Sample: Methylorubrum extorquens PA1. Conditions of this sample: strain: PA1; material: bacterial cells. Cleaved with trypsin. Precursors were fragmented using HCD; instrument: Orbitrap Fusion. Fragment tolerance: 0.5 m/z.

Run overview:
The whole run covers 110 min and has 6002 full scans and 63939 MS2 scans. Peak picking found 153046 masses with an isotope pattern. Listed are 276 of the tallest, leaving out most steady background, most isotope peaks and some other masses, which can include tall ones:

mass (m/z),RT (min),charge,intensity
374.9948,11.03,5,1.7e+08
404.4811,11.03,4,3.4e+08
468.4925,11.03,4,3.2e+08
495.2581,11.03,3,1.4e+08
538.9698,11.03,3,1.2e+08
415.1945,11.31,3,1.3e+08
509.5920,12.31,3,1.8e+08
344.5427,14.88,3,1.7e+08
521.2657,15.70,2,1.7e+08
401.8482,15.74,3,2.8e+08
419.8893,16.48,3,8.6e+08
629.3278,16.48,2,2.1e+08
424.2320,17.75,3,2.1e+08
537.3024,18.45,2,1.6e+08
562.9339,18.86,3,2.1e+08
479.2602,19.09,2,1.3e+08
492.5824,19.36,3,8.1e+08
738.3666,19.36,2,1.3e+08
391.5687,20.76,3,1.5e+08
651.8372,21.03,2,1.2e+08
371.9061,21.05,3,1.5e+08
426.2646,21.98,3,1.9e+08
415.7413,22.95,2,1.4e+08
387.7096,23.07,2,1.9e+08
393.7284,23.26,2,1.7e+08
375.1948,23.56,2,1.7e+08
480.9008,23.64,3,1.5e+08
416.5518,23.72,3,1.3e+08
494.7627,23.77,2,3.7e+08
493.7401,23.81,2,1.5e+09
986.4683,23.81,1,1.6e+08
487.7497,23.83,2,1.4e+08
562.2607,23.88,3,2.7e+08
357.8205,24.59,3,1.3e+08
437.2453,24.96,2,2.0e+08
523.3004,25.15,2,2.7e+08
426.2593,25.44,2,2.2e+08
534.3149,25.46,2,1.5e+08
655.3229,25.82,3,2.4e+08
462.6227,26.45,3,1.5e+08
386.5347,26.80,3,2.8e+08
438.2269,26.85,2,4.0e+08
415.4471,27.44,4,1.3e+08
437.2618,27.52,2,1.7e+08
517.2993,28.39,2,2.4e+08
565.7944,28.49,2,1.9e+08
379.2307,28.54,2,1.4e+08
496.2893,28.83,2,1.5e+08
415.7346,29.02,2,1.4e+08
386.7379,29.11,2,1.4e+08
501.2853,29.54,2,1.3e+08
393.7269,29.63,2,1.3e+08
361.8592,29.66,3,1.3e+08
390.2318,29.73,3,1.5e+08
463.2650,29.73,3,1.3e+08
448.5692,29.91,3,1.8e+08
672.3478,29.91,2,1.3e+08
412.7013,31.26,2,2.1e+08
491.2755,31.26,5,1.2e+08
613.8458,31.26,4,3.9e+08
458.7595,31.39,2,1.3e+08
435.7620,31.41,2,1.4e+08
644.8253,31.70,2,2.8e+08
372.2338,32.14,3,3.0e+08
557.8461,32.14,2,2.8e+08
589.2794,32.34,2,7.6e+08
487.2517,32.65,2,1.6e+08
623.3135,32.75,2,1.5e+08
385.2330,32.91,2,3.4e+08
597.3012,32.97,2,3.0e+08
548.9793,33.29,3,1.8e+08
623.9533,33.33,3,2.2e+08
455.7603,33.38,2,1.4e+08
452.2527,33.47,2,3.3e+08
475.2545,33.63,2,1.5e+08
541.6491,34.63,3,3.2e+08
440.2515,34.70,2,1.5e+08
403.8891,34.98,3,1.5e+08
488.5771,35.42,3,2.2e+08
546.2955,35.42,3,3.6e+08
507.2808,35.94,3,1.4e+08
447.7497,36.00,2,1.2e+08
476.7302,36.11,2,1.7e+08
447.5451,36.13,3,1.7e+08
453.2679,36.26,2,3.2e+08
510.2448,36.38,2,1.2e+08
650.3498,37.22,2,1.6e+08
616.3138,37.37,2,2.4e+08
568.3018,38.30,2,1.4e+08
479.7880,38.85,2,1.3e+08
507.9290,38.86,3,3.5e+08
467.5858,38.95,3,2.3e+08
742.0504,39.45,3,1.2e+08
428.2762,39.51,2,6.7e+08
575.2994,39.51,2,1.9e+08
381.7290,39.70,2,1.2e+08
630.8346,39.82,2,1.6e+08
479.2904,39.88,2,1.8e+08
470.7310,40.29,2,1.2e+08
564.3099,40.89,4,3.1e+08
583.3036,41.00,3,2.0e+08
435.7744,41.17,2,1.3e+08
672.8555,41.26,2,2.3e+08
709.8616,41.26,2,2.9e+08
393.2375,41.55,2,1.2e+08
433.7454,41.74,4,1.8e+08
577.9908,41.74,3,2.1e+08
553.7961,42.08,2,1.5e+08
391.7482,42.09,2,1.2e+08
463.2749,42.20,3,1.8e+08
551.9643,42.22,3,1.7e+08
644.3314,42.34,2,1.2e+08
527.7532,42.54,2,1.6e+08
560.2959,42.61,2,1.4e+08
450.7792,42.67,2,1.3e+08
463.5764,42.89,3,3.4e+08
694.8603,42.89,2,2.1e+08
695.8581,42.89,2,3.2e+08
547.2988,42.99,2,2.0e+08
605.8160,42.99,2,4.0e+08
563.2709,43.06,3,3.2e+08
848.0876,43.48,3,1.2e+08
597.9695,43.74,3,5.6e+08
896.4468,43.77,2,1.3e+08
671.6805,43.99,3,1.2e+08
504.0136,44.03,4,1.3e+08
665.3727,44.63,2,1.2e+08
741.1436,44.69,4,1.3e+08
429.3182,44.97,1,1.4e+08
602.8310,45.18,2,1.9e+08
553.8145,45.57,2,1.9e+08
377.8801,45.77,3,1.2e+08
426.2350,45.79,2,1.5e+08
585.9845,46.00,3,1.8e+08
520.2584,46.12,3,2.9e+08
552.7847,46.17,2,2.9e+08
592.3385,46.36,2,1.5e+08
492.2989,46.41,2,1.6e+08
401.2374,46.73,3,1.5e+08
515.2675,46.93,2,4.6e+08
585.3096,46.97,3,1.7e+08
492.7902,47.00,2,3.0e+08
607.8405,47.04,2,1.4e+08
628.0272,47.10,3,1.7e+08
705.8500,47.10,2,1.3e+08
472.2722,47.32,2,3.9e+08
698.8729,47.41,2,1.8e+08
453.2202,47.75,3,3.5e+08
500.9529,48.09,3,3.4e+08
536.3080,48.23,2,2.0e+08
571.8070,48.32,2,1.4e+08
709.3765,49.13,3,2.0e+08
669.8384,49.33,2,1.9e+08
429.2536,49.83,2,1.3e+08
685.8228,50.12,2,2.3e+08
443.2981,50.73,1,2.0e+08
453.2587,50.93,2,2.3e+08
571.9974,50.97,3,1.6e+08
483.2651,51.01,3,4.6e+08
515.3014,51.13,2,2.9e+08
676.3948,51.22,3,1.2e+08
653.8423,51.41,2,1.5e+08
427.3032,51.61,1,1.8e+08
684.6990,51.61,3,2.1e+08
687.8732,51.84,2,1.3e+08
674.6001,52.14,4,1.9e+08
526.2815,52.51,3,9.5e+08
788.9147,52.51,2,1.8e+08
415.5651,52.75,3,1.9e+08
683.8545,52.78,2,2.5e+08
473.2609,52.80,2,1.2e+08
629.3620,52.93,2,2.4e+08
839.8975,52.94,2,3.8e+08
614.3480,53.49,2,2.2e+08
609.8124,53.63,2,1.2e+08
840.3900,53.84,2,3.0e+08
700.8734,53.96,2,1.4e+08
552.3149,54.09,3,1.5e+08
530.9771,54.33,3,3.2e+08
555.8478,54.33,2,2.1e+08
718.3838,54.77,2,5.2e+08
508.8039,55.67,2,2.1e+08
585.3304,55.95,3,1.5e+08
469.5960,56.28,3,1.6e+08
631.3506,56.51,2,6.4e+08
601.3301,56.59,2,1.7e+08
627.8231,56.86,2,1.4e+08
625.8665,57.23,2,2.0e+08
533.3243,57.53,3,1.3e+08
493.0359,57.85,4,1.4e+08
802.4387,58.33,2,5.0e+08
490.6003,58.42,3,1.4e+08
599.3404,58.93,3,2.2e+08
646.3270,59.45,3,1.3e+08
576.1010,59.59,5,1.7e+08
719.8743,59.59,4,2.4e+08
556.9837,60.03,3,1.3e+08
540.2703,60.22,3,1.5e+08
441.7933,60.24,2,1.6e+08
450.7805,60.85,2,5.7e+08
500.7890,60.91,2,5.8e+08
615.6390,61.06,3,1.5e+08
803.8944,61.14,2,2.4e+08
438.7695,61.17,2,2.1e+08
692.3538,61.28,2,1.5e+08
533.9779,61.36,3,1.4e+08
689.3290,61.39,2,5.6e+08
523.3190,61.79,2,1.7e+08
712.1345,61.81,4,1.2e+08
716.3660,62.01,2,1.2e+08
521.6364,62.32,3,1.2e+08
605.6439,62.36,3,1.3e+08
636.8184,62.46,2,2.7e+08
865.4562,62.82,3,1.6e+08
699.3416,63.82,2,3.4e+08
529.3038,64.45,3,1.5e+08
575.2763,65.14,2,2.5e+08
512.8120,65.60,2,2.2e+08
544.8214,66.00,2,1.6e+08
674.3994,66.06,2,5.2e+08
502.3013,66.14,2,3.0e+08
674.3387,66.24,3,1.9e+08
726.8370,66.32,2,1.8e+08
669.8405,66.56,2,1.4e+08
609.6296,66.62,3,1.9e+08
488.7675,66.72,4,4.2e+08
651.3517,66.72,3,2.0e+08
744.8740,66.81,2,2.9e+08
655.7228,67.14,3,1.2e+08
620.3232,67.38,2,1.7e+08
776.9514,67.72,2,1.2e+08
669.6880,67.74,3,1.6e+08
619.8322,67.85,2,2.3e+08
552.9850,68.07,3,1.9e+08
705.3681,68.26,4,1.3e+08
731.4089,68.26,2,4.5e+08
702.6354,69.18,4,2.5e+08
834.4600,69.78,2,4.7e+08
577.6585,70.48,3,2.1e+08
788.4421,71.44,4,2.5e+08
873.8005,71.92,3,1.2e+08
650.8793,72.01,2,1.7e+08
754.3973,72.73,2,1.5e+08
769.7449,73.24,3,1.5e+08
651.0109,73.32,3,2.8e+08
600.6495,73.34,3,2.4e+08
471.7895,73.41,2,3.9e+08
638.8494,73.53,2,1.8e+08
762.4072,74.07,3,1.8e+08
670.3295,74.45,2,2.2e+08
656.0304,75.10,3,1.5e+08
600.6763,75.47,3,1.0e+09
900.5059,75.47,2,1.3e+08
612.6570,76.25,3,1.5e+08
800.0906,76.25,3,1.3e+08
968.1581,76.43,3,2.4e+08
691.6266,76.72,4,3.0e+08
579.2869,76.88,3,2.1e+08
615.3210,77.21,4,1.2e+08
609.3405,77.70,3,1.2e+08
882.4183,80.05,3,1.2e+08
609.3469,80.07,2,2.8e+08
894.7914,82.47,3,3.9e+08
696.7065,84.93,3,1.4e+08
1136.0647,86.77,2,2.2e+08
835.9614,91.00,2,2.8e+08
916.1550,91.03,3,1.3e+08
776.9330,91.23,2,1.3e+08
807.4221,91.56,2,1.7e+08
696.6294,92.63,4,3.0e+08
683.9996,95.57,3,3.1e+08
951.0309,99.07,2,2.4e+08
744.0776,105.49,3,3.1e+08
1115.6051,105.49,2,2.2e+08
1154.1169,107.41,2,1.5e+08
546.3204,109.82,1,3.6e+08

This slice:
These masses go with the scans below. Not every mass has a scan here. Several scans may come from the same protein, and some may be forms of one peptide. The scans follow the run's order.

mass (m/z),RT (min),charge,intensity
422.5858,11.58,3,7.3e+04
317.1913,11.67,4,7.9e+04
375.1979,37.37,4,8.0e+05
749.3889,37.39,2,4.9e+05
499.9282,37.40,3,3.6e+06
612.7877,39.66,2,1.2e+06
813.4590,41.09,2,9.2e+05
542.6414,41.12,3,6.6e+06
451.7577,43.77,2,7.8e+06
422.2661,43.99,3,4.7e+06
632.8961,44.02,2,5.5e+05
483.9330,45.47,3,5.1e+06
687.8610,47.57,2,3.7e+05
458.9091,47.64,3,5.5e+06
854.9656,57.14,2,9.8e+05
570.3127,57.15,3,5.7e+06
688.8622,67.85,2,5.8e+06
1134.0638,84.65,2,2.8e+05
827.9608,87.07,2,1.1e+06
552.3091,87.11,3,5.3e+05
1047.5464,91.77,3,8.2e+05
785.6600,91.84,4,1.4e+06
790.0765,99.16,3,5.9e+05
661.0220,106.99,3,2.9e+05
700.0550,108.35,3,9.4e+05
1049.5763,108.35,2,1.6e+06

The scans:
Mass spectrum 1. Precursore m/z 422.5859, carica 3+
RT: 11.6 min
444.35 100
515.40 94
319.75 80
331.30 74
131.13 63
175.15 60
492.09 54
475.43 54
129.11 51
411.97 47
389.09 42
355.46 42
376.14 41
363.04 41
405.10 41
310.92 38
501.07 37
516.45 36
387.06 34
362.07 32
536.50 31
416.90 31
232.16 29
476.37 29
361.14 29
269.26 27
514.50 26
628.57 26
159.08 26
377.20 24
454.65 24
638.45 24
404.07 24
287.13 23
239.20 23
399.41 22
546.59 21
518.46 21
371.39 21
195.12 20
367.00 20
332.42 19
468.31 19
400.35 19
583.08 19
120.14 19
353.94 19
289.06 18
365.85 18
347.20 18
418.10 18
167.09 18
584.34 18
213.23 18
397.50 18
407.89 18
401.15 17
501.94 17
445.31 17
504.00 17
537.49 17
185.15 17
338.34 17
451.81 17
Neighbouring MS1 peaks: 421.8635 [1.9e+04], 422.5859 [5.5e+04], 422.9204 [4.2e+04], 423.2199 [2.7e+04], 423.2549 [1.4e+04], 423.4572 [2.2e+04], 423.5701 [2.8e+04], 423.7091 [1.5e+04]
Peak annotations: 175.15 y1, 232.16 y2, 331.30 y3, 444.35 y4, 515.40 y5, 514.50 y9++, 583.08 y10++, 389.09 y10+++, 239.20 b2, 120.14 b2++, 638.45 b5, 319.75 b5++, 376.14 b6++, 411.97 b7++, 468.31 b8++, 546.59 b10++, 416.90 precursor-H2O+++, 445.31 y4 13C, 516.45 y5 13C
Candidate sequences:
1) THRKDIAIVGR | 99%

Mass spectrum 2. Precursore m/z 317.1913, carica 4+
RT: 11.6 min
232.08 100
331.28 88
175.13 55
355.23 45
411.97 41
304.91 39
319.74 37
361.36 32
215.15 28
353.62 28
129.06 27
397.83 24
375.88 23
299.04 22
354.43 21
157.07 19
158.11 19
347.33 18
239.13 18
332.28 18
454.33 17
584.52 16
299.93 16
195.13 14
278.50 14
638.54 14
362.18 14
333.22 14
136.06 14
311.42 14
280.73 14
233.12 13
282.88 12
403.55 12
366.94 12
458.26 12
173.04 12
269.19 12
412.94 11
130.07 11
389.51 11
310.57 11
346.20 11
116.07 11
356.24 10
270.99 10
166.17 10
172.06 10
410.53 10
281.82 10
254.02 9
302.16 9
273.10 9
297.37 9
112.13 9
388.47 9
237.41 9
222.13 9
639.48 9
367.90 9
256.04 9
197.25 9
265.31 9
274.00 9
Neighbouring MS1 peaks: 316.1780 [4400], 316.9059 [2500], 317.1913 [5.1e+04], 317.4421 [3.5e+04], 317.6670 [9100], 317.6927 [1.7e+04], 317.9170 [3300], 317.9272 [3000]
Same neutral mass as scan 1, in a different charge state and at about the same time. Recurring here: scan 1's b2, b5++, b7++, y1, y2 and y3.
Peak annotations: 175.13 y1, 232.08 y2, 331.28 y3, 239.13 b2, 319.74 b5++, 411.97 b7++
Candidate sequences:
1) THRKDIAIVGR | 99%

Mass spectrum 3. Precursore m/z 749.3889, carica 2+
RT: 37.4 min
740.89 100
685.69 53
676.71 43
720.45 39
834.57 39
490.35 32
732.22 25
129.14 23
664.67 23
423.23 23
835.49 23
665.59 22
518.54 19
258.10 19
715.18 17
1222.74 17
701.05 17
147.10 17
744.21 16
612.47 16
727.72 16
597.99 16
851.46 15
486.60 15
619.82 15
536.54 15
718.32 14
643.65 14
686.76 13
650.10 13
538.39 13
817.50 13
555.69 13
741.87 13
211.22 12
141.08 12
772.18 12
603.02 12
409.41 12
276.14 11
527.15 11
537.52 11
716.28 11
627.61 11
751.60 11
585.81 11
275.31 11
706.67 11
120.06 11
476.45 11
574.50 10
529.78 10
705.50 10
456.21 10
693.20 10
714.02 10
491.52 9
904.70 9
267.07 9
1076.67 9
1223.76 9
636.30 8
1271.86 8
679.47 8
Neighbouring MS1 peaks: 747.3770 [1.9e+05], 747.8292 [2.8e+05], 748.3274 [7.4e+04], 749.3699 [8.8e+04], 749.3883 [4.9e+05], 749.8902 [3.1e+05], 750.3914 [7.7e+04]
Peak annotations: 147.10 y1, 276.14 y2, 423.23 y3, 536.54 y4, 664.67 y5, 714.02 y11++, 490.35 b4, 834.57 b7, 1222.74 b10, 676.71 b11++, 129.14 y1-H2O, 211.22 b2-NH3, 817.50 b7-NH3, 120.06 immonium F, 491.52 b4 13C, 835.49 b7 13C, 1223.76 b10 13C
Candidate sequences:
1) ARFDQTDKLFEK | 99%

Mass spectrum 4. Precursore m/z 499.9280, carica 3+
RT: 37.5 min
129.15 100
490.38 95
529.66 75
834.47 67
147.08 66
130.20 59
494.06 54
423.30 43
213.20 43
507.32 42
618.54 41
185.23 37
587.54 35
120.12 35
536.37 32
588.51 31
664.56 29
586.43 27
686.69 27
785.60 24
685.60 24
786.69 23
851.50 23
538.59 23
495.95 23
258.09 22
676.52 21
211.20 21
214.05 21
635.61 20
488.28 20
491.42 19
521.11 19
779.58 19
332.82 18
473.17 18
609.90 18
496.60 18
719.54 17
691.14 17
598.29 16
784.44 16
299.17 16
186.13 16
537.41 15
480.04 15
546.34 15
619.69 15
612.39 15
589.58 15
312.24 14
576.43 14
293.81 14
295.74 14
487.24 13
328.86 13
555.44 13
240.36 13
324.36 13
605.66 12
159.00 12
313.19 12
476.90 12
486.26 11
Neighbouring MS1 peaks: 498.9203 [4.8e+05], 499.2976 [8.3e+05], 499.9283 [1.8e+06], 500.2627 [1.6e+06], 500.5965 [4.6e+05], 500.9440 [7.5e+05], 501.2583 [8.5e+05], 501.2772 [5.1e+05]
Same neutral mass as scan 3, in a different charge state and at about the same time. Recurring here: that scan's b4, b7, b11++, y1, y3, y4 and y5.
Peak annotations: 147.08 y1, 423.30 y3, 536.37 y4, 664.56 y5, 779.58 y6, 490.38 b4, 618.54 b5, 719.54 b6, 834.47 b7, 538.59 b9++, 676.52 b11++, 129.15 y1-H2O, 211.20 b2-NH3, 494.06 precursor-H2O+++, 120.12 immonium F, 491.42 b4 13C, 619.69 b5 13C
Candidate sequences:
1) ARFDQTDKLFEK | 99%

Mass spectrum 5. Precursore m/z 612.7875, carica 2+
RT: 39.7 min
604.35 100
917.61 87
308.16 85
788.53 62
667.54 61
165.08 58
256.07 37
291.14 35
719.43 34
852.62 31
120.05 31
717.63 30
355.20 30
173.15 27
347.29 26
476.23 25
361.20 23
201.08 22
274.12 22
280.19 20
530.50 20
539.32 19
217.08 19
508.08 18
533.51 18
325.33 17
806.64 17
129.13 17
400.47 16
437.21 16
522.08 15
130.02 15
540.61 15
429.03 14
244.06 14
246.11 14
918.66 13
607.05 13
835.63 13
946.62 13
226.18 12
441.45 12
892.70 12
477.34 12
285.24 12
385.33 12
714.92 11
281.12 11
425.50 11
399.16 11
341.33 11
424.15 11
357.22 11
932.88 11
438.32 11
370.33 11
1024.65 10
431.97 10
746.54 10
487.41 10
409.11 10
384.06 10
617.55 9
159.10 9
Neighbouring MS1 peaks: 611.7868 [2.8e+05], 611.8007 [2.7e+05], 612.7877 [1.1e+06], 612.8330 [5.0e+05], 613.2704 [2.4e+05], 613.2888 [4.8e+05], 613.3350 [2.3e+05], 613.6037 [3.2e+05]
Peak annotations: 347.29 y3, 476.23 y4, 604.35 y5, 717.63 y6, 788.53 y7, 917.61 y8, 539.32 y9++, 308.16 b2, 437.21 b3, 508.08 b4, 280.19 a2, 409.11 a3, 918.66 y8 13C
Candidate sequences:
1) FC(cam)EALQEATR | 99%

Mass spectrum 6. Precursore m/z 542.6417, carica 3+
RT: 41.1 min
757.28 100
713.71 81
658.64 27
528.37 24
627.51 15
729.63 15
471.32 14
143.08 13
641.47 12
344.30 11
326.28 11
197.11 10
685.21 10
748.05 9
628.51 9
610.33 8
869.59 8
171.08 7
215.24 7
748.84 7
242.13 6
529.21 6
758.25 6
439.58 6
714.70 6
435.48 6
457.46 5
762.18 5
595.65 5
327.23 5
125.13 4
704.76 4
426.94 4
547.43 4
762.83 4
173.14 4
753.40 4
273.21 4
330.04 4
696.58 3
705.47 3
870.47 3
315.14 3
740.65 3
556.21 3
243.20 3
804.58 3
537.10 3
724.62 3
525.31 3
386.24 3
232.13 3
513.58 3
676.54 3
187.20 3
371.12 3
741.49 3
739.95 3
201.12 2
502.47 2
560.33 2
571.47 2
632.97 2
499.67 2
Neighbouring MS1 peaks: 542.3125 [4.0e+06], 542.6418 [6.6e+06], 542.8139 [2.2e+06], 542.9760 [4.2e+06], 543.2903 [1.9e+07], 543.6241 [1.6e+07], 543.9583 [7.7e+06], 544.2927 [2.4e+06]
Peak annotations: 869.59 y7, 641.47 y11++, 685.21 y12++, 713.71 y13++, 201.12 b2, 610.33 y5-H2O, 748.05 y14-H2O++, 757.28 y14++ or b8, 870.47 y7 13C
Candidate sequences:
1) LSGSGNQIQILSRPR | 99%

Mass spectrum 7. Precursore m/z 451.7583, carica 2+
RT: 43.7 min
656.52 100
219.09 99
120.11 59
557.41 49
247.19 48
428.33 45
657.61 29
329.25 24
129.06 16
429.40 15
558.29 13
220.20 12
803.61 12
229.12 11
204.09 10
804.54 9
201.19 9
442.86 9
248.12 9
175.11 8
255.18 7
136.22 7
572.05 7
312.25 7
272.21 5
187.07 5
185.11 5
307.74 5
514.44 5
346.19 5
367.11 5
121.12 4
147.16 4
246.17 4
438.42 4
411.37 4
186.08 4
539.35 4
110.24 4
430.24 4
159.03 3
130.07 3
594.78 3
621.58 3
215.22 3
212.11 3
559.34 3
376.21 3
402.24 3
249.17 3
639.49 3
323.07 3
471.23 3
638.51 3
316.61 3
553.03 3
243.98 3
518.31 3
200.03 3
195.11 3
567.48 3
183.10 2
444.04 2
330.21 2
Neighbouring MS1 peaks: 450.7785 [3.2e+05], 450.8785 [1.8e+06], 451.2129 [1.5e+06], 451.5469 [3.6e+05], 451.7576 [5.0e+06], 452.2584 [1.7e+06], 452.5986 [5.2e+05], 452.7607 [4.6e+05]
Peak annotations: 175.11 y1, 272.21 y2, 329.25 y3, 428.33 y4, 557.41 y5, 656.52 y6, 803.61 y7, 247.19 b2, 346.19 b3, 255.18 y2-NH3, 312.25 y3-NH3, 411.37 y4-NH3, 539.35 y5-H2O, 638.51 y6-H2O, 639.49 y6-NH3, 229.12 b2-H2O, 219.09 a2, 442.86 precursor-H2O++, 120.11 immonium F, 429.40 y4 13C, 558.29 y5 13C, 657.61 y6 13C
Candidate sequences:
1) VFVEVGPR | 99%

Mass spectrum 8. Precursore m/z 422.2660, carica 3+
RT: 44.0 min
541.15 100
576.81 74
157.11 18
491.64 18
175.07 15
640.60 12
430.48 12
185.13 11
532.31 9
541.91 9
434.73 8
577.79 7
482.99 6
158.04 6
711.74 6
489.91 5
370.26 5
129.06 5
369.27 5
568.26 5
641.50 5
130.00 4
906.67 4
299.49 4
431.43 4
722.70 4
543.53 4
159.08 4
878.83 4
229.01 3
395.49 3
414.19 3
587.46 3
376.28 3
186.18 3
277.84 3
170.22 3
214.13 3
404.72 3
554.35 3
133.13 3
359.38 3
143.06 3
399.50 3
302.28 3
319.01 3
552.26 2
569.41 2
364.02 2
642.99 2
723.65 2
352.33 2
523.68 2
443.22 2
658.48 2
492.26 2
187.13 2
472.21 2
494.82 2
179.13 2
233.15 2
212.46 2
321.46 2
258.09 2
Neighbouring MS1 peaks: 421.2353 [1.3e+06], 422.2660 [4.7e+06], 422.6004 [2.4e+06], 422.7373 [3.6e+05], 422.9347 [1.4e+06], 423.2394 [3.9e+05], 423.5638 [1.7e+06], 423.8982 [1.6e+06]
Peak annotations: 175.07 y1, 359.38 y3, 430.48 y4, 543.53 y5, 640.60 y6, 434.73 y8++, 491.64 y9++, 541.15 y10++, 576.81 y11++, 185.13 b2, 554.35 b5, 722.70 b7, 906.67 b9, 157.11 y1-H2O or a2, 532.31 y10-H2O++ or y10-NH3++, 431.43 y4 13C, 641.50 y6 13C
Candidate sequences:
1) LAVNRAPLALAR | 99%

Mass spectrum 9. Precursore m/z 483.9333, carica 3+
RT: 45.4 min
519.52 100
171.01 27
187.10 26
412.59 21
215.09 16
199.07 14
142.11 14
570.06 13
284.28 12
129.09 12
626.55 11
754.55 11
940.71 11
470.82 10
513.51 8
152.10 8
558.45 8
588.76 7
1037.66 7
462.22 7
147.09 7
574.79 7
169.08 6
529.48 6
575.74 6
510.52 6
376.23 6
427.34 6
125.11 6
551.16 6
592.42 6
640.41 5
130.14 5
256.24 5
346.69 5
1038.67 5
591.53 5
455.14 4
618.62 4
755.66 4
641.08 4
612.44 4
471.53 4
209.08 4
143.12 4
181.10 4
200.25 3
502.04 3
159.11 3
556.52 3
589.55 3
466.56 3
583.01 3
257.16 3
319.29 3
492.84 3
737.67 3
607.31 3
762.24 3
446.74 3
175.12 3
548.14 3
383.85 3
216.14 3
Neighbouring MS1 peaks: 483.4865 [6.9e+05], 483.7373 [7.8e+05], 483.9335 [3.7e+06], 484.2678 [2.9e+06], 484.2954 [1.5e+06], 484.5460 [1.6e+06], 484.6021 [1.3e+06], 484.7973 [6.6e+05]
Peak annotations: 147.09 y1, 376.23 y4, 513.51 y5, 626.55 y6, 754.55 y7, 940.71 y8, 470.82 y8++, 1037.66 y9, 519.52 y9++, 570.06 y10++, 618.62 y11++, 215.09 b2, 129.09 y1-H2O, 187.10 a2, 284.28 a3, 412.59 b7++ or y11+++, 159.11 immonium W, 755.66 y7 13C, 1038.67 y9 13C
Candidate sequences:
1) LTPTPWQLHASAK | 99%

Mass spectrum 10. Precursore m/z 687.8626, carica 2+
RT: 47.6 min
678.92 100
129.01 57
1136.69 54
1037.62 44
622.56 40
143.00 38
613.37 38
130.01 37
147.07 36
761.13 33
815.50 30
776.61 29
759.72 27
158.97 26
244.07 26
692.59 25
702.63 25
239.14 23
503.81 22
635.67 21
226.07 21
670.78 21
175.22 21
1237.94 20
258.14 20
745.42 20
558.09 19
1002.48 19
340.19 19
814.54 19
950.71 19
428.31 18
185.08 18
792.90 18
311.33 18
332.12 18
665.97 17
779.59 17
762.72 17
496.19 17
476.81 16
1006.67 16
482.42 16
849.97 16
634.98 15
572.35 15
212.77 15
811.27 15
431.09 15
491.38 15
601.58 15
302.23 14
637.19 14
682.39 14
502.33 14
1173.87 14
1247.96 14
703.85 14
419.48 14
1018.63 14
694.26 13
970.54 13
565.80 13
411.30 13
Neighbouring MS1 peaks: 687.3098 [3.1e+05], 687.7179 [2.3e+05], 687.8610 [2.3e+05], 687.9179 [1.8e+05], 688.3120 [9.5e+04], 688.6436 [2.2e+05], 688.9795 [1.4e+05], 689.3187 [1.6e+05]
Peak annotations: 175.22 y1, 613.37 y5, 776.61 y6, 1018.63 y8, 1006.67 b8, 340.19 b3-NH3, 745.42 b6-NH3, 678.92 precursor-H2O++
Candidate sequences:
1) KLDLEYPFHGR | 95%

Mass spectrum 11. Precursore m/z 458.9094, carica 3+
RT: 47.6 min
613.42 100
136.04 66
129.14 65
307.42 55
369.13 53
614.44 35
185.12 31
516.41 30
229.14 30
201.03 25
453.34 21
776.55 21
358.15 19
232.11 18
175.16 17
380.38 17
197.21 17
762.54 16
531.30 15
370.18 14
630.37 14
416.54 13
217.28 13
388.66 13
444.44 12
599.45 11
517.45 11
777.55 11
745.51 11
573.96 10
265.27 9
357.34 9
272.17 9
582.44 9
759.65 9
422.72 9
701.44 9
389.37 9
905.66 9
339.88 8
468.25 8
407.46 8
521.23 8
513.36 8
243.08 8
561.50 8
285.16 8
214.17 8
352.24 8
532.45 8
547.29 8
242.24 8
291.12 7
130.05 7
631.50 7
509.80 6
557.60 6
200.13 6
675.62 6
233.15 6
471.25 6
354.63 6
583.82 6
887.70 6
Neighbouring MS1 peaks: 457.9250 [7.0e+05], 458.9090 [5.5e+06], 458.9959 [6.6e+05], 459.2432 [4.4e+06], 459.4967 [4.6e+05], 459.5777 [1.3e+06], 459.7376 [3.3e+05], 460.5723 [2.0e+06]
Same neutral mass as scan 10, in a different charge state and at about the same time. Shared peaks include scan 10's y1, y5 and y6.
Peak annotations: 175.16 y1, 232.11 y2, 369.13 y3, 185.12 y3++, 516.41 y4, 613.42 y5, 307.42 y5++, 776.55 y6, 388.66 y6++, 905.66 y7, 509.80 y8++, 416.54 y10+++, 242.24 b2, 357.34 b3, 599.45 b5, 762.54 b6, 352.24 y3-NH3, 136.04 immonium Y, 370.18 y3 13C, 517.45 y4 13C, 614.44 y5 13C, 777.55 y6 13C
Candidate sequences:
1) KLDLEYPFHGR | 99%

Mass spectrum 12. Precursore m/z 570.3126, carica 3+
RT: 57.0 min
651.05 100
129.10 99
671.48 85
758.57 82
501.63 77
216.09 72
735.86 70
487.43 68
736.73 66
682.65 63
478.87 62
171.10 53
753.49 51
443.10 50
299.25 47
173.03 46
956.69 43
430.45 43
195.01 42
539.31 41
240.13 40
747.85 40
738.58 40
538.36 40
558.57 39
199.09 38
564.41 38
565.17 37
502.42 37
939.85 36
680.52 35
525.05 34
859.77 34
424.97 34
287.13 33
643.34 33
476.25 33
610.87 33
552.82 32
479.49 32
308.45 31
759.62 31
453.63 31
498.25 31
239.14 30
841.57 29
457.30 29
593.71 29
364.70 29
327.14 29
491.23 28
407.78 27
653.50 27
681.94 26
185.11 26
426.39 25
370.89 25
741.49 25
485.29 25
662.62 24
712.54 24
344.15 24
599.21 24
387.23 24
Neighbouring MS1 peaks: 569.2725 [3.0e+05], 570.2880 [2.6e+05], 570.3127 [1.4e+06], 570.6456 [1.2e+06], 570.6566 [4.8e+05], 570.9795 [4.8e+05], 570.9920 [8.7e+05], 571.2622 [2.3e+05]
Peak annotations: 430.45 y4, 671.48 y7, 758.57 y8, 859.77 y9, 956.69 y10, 478.87 y10++, 662.62 y13++, 747.85 y15++, 753.49 b7, 476.25 b9++, 370.89 y8-H2O++, 841.57 y9-H2O, 681.94 y14-H2O++, 653.50 y7-H2O or y13-H2O++, 564.41 precursor-H2O+++, 759.62 y8 13C
Candidate sequences:
1) TNIGHTEPTSGLAGLLK | 99%

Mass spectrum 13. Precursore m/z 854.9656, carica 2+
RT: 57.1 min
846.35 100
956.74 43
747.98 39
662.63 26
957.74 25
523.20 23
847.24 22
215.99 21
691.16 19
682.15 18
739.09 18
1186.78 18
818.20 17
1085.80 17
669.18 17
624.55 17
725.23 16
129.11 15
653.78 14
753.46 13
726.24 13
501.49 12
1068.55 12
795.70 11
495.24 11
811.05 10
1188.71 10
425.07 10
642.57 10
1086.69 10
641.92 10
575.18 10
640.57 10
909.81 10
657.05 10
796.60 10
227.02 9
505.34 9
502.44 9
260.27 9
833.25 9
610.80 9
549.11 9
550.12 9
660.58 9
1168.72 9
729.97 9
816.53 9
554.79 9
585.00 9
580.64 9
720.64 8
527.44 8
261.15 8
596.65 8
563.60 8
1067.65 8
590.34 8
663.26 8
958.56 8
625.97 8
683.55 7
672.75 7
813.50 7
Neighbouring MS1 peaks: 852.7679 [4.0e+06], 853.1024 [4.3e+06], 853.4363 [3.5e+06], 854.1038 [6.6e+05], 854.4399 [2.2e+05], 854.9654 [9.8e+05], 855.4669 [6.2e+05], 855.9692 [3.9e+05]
The same neutral mass as scan 12, in a different charge state and at about the same time. Recurring here: scan 12's b7, y10 and y13++.
Peak annotations: 260.27 y2, 501.49 y5, 956.74 y10, 1085.80 y11, 1186.78 y12, 662.63 y13++, 691.16 y14++, 523.20 b5, 624.55 b6, 753.46 b7, 505.34 b5-H2O, 495.24 a5, 1067.65 y11-H2O or a11, 846.35 precursor-H2O++, 957.74 y10 13C, 1086.69 y11 13C
Candidate sequences:
1) TNIGHTEPTSGLAGLLK | 99%

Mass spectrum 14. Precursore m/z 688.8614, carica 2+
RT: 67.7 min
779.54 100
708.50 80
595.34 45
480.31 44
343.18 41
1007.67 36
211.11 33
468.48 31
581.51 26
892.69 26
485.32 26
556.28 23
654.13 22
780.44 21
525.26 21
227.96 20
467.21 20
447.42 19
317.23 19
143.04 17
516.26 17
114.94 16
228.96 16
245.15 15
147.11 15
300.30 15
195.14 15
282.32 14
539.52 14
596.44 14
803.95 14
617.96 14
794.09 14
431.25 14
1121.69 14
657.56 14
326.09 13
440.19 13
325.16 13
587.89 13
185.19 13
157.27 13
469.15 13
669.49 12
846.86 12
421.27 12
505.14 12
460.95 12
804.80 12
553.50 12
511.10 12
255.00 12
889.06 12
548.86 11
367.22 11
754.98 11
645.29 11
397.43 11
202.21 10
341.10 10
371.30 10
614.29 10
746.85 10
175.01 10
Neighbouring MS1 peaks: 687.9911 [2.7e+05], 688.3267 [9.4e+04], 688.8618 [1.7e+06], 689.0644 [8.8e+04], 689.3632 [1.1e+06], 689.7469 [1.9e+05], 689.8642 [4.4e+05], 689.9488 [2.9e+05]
Peak annotations: 175.01 y1, 317.23 y3, 480.31 y4, 595.34 y5, 708.50 y6, 779.54 y7, 892.69 y8, 1007.67 y9, 1121.69 y10, 617.96 y11++, 143.04 b2, 485.32 b5, 669.49 b7, 157.27 y1-H2O, 300.30 y3-NH3, 467.21 b5-H2O, 468.48 b5-NH3, 596.44 y5 13C, 780.44 y7 13C
Candidate sequences:
1) AALNDLALDYAAR | 99%

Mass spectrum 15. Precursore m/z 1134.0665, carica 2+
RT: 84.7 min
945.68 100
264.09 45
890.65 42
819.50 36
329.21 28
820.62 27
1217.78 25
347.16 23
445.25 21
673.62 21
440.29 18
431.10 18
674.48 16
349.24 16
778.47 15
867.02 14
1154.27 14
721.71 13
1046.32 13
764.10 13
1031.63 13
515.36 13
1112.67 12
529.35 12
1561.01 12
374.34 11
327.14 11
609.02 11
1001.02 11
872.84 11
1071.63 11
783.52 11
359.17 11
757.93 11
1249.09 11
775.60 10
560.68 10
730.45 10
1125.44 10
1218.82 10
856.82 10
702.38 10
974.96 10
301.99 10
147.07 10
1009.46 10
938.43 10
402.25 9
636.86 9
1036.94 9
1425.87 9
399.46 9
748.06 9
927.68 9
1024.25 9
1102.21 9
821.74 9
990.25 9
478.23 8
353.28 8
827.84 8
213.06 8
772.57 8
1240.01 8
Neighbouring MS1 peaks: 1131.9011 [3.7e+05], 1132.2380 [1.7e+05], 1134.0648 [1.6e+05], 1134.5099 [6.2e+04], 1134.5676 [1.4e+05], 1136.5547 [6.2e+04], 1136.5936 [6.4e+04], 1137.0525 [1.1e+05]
Peak annotations: 374.34 y3, 431.10 y4, 730.45 b7, 359.17 a4, 702.38 a7
Candidate sequences:
1) LSGEEDVLQYPVYLTEGQAR | 40%
2) something unlisted | 60%

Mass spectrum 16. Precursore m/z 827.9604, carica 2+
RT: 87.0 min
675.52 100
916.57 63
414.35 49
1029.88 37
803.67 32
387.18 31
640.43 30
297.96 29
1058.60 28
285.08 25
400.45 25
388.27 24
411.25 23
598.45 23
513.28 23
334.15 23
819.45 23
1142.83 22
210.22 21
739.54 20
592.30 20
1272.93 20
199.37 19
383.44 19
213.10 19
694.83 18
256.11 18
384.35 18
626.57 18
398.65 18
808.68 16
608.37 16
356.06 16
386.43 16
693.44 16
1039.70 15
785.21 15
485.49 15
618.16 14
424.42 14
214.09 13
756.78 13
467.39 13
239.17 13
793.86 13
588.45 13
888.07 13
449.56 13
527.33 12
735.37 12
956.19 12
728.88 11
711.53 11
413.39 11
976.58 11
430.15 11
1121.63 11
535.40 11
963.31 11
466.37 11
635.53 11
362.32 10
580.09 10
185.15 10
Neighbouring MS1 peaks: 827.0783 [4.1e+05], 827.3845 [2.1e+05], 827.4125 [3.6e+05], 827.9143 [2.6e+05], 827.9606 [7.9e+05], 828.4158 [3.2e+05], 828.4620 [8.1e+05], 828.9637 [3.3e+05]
Peak annotations: 588.45 y6, 675.52 y7, 803.67 y8, 916.57 y9, 1029.88 y10, 1142.83 y11, 414.35 b5, 513.28 b6, 626.57 b7, 739.54 b8, 386.43 a5, 485.49 a6, 598.45 a7, 711.53 a8, 1039.70 a11
Candidate sequences:
1) AEGGVVLILQSAEAAAR | 99%

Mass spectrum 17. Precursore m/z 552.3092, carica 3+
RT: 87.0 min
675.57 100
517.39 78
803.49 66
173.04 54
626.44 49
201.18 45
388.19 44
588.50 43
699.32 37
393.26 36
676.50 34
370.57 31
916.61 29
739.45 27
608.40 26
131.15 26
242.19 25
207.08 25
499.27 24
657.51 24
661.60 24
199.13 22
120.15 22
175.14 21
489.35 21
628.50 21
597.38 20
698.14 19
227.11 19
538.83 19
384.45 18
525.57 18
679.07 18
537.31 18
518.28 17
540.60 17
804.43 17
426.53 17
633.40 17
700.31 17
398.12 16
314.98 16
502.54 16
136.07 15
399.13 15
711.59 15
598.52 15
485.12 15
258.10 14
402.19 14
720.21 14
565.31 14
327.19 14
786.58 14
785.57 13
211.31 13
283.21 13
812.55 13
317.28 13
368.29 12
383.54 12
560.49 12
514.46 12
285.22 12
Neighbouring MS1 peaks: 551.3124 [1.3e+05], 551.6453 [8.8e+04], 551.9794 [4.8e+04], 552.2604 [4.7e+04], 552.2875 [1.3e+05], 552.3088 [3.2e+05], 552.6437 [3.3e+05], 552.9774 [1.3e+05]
The same neutral mass as scan 16, in a different charge state and at about the same time. The peaks in common include that scan's b7, b8, y6, y7, y8 and y9.
Peak annotations: 175.14 y1, 317.28 y3, 388.19 y4, 517.39 y5, 588.50 y6, 675.57 y7, 803.49 y8, 402.19 y8++, 916.61 y9, 699.32 y14++, 201.18 b2, 258.10 b3, 626.44 b7, 739.45 b8, 370.57 b8++, 608.40 b7-H2O, 525.57 b11-H2O++, 173.04 a2, 518.28 y5 13C, 676.50 y7 13C, 804.43 y8 13C
Candidate sequences:
1) AEGGVVLILQSAEAAAR | 99%

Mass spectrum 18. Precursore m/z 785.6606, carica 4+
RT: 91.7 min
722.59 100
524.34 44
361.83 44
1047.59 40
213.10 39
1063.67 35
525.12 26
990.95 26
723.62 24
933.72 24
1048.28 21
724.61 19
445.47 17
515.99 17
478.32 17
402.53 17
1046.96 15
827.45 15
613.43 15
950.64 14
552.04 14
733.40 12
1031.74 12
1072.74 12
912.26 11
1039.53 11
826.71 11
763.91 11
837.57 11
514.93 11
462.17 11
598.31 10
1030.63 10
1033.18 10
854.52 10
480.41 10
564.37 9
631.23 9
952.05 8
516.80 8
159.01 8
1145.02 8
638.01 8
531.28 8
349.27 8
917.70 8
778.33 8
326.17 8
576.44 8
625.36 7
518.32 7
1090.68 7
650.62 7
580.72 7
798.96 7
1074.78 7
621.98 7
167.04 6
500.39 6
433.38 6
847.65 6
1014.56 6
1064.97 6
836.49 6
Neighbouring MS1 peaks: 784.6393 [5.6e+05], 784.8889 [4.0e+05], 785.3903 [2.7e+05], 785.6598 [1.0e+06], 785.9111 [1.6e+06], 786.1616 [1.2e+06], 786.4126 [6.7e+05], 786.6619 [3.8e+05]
Peak annotations: 349.27 y3, 478.32 y4, 625.36 y5, 1047.59 y9, 524.34 y9++, 638.01 y11++, 990.95 y18++, 837.57 b8, 1063.67 b10, 361.83 b7++ or y6++, 722.59 b7 or y6, 950.64 y8 or b9
Candidate sequences:
1) ASLALEHDLLPPSLHAAELNPDIPFEAMK | 90%

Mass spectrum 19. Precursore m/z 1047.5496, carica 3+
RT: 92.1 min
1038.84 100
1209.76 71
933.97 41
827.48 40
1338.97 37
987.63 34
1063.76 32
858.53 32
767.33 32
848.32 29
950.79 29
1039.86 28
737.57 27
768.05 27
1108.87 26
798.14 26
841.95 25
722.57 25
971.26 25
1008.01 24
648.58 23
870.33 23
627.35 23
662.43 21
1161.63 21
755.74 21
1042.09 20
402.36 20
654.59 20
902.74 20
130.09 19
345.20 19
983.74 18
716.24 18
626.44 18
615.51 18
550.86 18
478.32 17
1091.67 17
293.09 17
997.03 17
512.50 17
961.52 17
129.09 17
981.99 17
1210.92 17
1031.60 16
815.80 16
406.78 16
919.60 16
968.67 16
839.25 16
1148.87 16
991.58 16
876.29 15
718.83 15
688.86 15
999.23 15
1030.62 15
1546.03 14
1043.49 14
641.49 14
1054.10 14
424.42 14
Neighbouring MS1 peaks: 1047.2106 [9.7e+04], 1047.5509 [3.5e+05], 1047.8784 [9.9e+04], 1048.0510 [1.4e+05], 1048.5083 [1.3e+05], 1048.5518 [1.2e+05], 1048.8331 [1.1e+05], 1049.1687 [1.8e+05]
Peak annotations: no assignments
Candidate sequences: unidentified

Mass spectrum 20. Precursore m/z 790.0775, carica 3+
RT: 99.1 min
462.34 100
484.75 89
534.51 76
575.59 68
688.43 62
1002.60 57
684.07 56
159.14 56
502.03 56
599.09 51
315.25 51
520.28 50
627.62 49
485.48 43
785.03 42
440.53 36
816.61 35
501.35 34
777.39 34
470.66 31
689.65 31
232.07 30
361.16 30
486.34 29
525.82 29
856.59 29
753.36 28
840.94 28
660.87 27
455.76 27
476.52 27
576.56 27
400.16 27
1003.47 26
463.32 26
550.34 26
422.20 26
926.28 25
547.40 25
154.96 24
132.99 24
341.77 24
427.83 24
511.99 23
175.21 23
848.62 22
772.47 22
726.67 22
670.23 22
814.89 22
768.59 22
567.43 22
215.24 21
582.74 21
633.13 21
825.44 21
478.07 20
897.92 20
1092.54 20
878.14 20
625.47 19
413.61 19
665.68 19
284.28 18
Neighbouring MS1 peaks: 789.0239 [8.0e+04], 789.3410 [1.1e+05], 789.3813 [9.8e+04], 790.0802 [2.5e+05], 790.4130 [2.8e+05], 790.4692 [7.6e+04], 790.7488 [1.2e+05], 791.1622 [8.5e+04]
Peak annotations: 175.21 y1, 361.16 y3, 462.34 y4, 575.59 y5, 688.43 y6, 816.61 y7, 1002.60 y8, 502.03 y8++, 501.35 b4, 427.83 b8++, 484.75 b9++, 534.51 b10++, 599.09 b11++, 627.62 b12++, 684.07 b13++, 840.94 b15++, 897.92 b16++, 232.07 b2 or y2, 159.14 immonium W, 463.32 y4 13C, 576.56 y5 13C, 1003.47 y8 13C
Candidate sequences:
1) AC(cam)RLPGAQNVEGLWQLLTEGR | 99%

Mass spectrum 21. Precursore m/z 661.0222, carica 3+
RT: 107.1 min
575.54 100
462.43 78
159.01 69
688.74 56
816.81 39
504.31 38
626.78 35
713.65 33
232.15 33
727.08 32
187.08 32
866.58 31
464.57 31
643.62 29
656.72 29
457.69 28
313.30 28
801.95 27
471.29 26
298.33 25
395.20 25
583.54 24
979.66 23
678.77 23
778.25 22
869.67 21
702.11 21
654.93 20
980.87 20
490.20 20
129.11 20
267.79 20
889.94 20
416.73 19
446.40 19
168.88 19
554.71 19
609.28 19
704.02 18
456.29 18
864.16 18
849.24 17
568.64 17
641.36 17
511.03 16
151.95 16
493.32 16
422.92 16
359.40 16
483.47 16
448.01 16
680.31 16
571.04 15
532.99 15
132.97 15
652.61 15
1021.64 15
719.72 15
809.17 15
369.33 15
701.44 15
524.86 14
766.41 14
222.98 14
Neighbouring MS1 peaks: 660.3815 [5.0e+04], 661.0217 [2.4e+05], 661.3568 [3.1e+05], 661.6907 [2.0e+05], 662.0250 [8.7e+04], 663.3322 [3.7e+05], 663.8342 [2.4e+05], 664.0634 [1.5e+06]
Compared with scan 20, this peptide measures about 387.17 Da lighter. Recurring here: that scan's y4, y5, y6 and y7. Moved by the same mass, divided by the ion's charge: scan 20's b16++ to 704.02 (b13++ here).
Peak annotations: 232.15 y2, 462.43 y4, 575.54 y5, 688.74 y6, 816.81 y7, 866.58 b9, 979.66 b10, 583.54 b11++, 704.02 b13++, 159.01 immonium W
Candidate sequences:
1) LPGAQNVEGLWQLLTEGR | 99%

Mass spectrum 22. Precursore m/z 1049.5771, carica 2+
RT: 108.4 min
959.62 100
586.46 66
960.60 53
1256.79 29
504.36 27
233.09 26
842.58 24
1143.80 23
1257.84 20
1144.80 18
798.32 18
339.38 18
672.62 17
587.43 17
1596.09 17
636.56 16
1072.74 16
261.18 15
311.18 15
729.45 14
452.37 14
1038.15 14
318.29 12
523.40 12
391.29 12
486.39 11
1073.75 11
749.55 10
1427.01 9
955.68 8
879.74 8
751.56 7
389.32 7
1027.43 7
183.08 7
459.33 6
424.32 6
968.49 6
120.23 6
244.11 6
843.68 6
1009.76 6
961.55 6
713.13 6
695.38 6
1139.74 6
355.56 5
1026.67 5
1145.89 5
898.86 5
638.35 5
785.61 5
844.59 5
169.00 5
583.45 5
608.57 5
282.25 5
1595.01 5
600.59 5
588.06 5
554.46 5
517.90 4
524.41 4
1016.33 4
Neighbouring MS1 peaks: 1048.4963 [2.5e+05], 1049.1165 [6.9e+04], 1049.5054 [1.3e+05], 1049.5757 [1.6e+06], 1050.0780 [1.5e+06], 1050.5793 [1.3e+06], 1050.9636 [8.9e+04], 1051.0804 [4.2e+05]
Peak annotations: 586.46 y4, 959.62 y7, 1072.74 y8, 1143.80 y9, 1256.79 y10, 1427.01 y12, 1595.01 y14, 798.32 y14++, 261.18 b2, 318.29 b3, 389.32 b4, 504.36 b5, 672.62 b7, 729.45 b8, 842.58 b9, 955.68 b10, 1026.67 b11, 1139.74 b12, 486.39 b5-H2O, 583.45 b6-H2O, 749.55 y5 or y13++, 120.23 immonium F, 587.43 y4 13C, 843.68 b9 13C, 960.60 y7 13C, 1073.75 y8 13C, 1144.80 y9 13C, 1257.84 y10 13C
Candidate sequences:
1) LFGADPAGIIALPLYPWQR | 99%

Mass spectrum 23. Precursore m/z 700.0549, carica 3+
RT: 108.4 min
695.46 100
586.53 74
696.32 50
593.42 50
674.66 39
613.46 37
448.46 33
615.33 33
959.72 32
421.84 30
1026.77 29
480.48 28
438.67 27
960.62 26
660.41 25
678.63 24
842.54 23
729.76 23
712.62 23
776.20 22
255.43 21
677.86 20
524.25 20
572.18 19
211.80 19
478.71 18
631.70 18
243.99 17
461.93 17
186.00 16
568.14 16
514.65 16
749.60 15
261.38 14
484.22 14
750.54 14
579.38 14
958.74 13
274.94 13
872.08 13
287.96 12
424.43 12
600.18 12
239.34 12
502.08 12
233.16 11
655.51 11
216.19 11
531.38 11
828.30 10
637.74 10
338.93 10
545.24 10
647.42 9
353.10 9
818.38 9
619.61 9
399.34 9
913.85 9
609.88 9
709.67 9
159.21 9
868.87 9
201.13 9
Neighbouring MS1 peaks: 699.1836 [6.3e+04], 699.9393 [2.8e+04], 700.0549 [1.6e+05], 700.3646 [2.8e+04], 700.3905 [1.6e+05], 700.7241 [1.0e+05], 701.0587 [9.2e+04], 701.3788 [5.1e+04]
The same neutral mass as scan 22, in a different charge state and at about the same time. Recurring here: that scan's b2, b9, b11, y4 and y7.
Peak annotations: 586.53 y4, 959.72 y7, 480.48 y7++, 261.38 b2, 842.54 b9, 421.84 b9++, 478.71 b10++, 1026.77 b11, 749.60 y5 or y13++, 159.21 immonium W
Candidate sequences:
1) LFGADPAGIIALPLYPWQR | 90%

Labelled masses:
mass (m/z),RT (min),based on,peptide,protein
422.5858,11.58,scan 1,THRKDIAIVGR,SDR family NAD(P)-dependent oxidoreductase (A0AAX3WK37)
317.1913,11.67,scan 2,THRKDIAIVGR,SDR family NAD(P)-dependent oxidoreductase (A0AAX3WK37)
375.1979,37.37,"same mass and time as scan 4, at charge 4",ARFDQTDKLFEK,SDR family NAD(P)-dependent oxidoreductase (A0AAX3WK37)
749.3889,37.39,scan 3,ARFDQTDKLFEK,SDR family NAD(P)-dependent oxidoreductase (A0AAX3WK37)
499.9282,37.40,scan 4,ARFDQTDKLFEK,SDR family NAD(P)-dependent oxidoreductase (A0AAX3WK37)
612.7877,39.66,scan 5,FC(cam)EALQEATR,a variant or close relative of SDR family NAD(P)-dependent oxidoreductase (A0AAX3WK37)
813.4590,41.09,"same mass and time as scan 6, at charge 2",LSGSGNQIQILSRPR,SDR family NAD(P)-dependent oxidoreductase (A0AAX3WK37)
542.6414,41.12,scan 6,LSGSGNQIQILSRPR,SDR family NAD(P)-dependent oxidoreductase (A0AAX3WK37)
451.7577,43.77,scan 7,VFVEVGPR,SDR family NAD(P)-dependent oxidoreductase (A0AAX3WK37)
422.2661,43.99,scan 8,LAVNRAPLALAR,SDR family NAD(P)-dependent oxidoreductase (A0AAX3WK37)
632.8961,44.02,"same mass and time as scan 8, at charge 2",LAVNRAPLALAR,SDR family NAD(P)-dependent oxidoreductase (A0AAX3WK37)
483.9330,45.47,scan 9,LTPTPWQLHASAK,SDR family NAD(P)-dependent oxidoreductase (A0AAX3WK37)
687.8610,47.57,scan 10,KLDLEYPFHGR,SDR family NAD(P)-dependent oxidoreductase (A0AAX3WK37)
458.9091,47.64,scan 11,KLDLEYPFHGR,SDR family NAD(P)-dependent oxidoreductase (A0AAX3WK37)
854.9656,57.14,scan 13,TNIGHTEPTSGLAGLLK,SDR family NAD(P)-dependent oxidoreductase (A0AAX3WK37)
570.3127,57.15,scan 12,TNIGHTEPTSGLAGLLK,SDR family NAD(P)-dependent oxidoreductase (A0AAX3WK37)
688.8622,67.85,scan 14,AALNDLALDYAAR,SDR family NAD(P)-dependent oxidoreductase (A0AAX3WK37)
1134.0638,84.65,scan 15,LSGEEDVLQYPVYLTEGQAR (only a guess),"Cyclic di-GMP-binding protein (B7KST1), if the peptide is right"
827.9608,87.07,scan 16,AEGGVVLILQSAEAAAR,SDR family NAD(P)-dependent oxidoreductase (A0AAX3WK37)
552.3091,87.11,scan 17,AEGGVVLILQSAEAAAR,SDR family NAD(P)-dependent oxidoreductase (A0AAX3WK37)
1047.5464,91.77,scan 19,unassigned,-
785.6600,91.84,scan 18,ASLALEHDLLPPSLHAAELNPDIPFEAMK,SDR family NAD(P)-dependent oxidoreductase (A0AAX3WK37)
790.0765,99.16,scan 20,AC(cam)RLPGAQNVEGLWQLLTEGR,SDR family NAD(P)-dependent oxidoreductase (A0AAX3WK37)
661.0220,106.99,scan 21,LPGAQNVEGLWQLLTEGR,SDR family NAD(P)-dependent oxidoreductase (A0AAX3WK37)
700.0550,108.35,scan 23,LFGADPAGIIALPLYPWQR,a variant or close relative of SDR family NAD(P)-dependent oxidoreductase (A0AAX3WK37)
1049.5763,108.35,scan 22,LFGADPAGIIALPLYPWQR,a variant or close relative of SDR family NAD(P)-dependent oxidoreductase (A0AAX3WK37)

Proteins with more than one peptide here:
- Scans 1, 2, 3, 4, 5, 6, 7, 8, 9, 10, 11, 12, 13, 14, 16, 17, 18, 20, 21, 22 and 23: 15 peptides of SDR family NAD(P)-dependent oxidoreductase (KEC54_10655, A0AAX3WK37, Methylorubrum extorquens) or of its close relatives.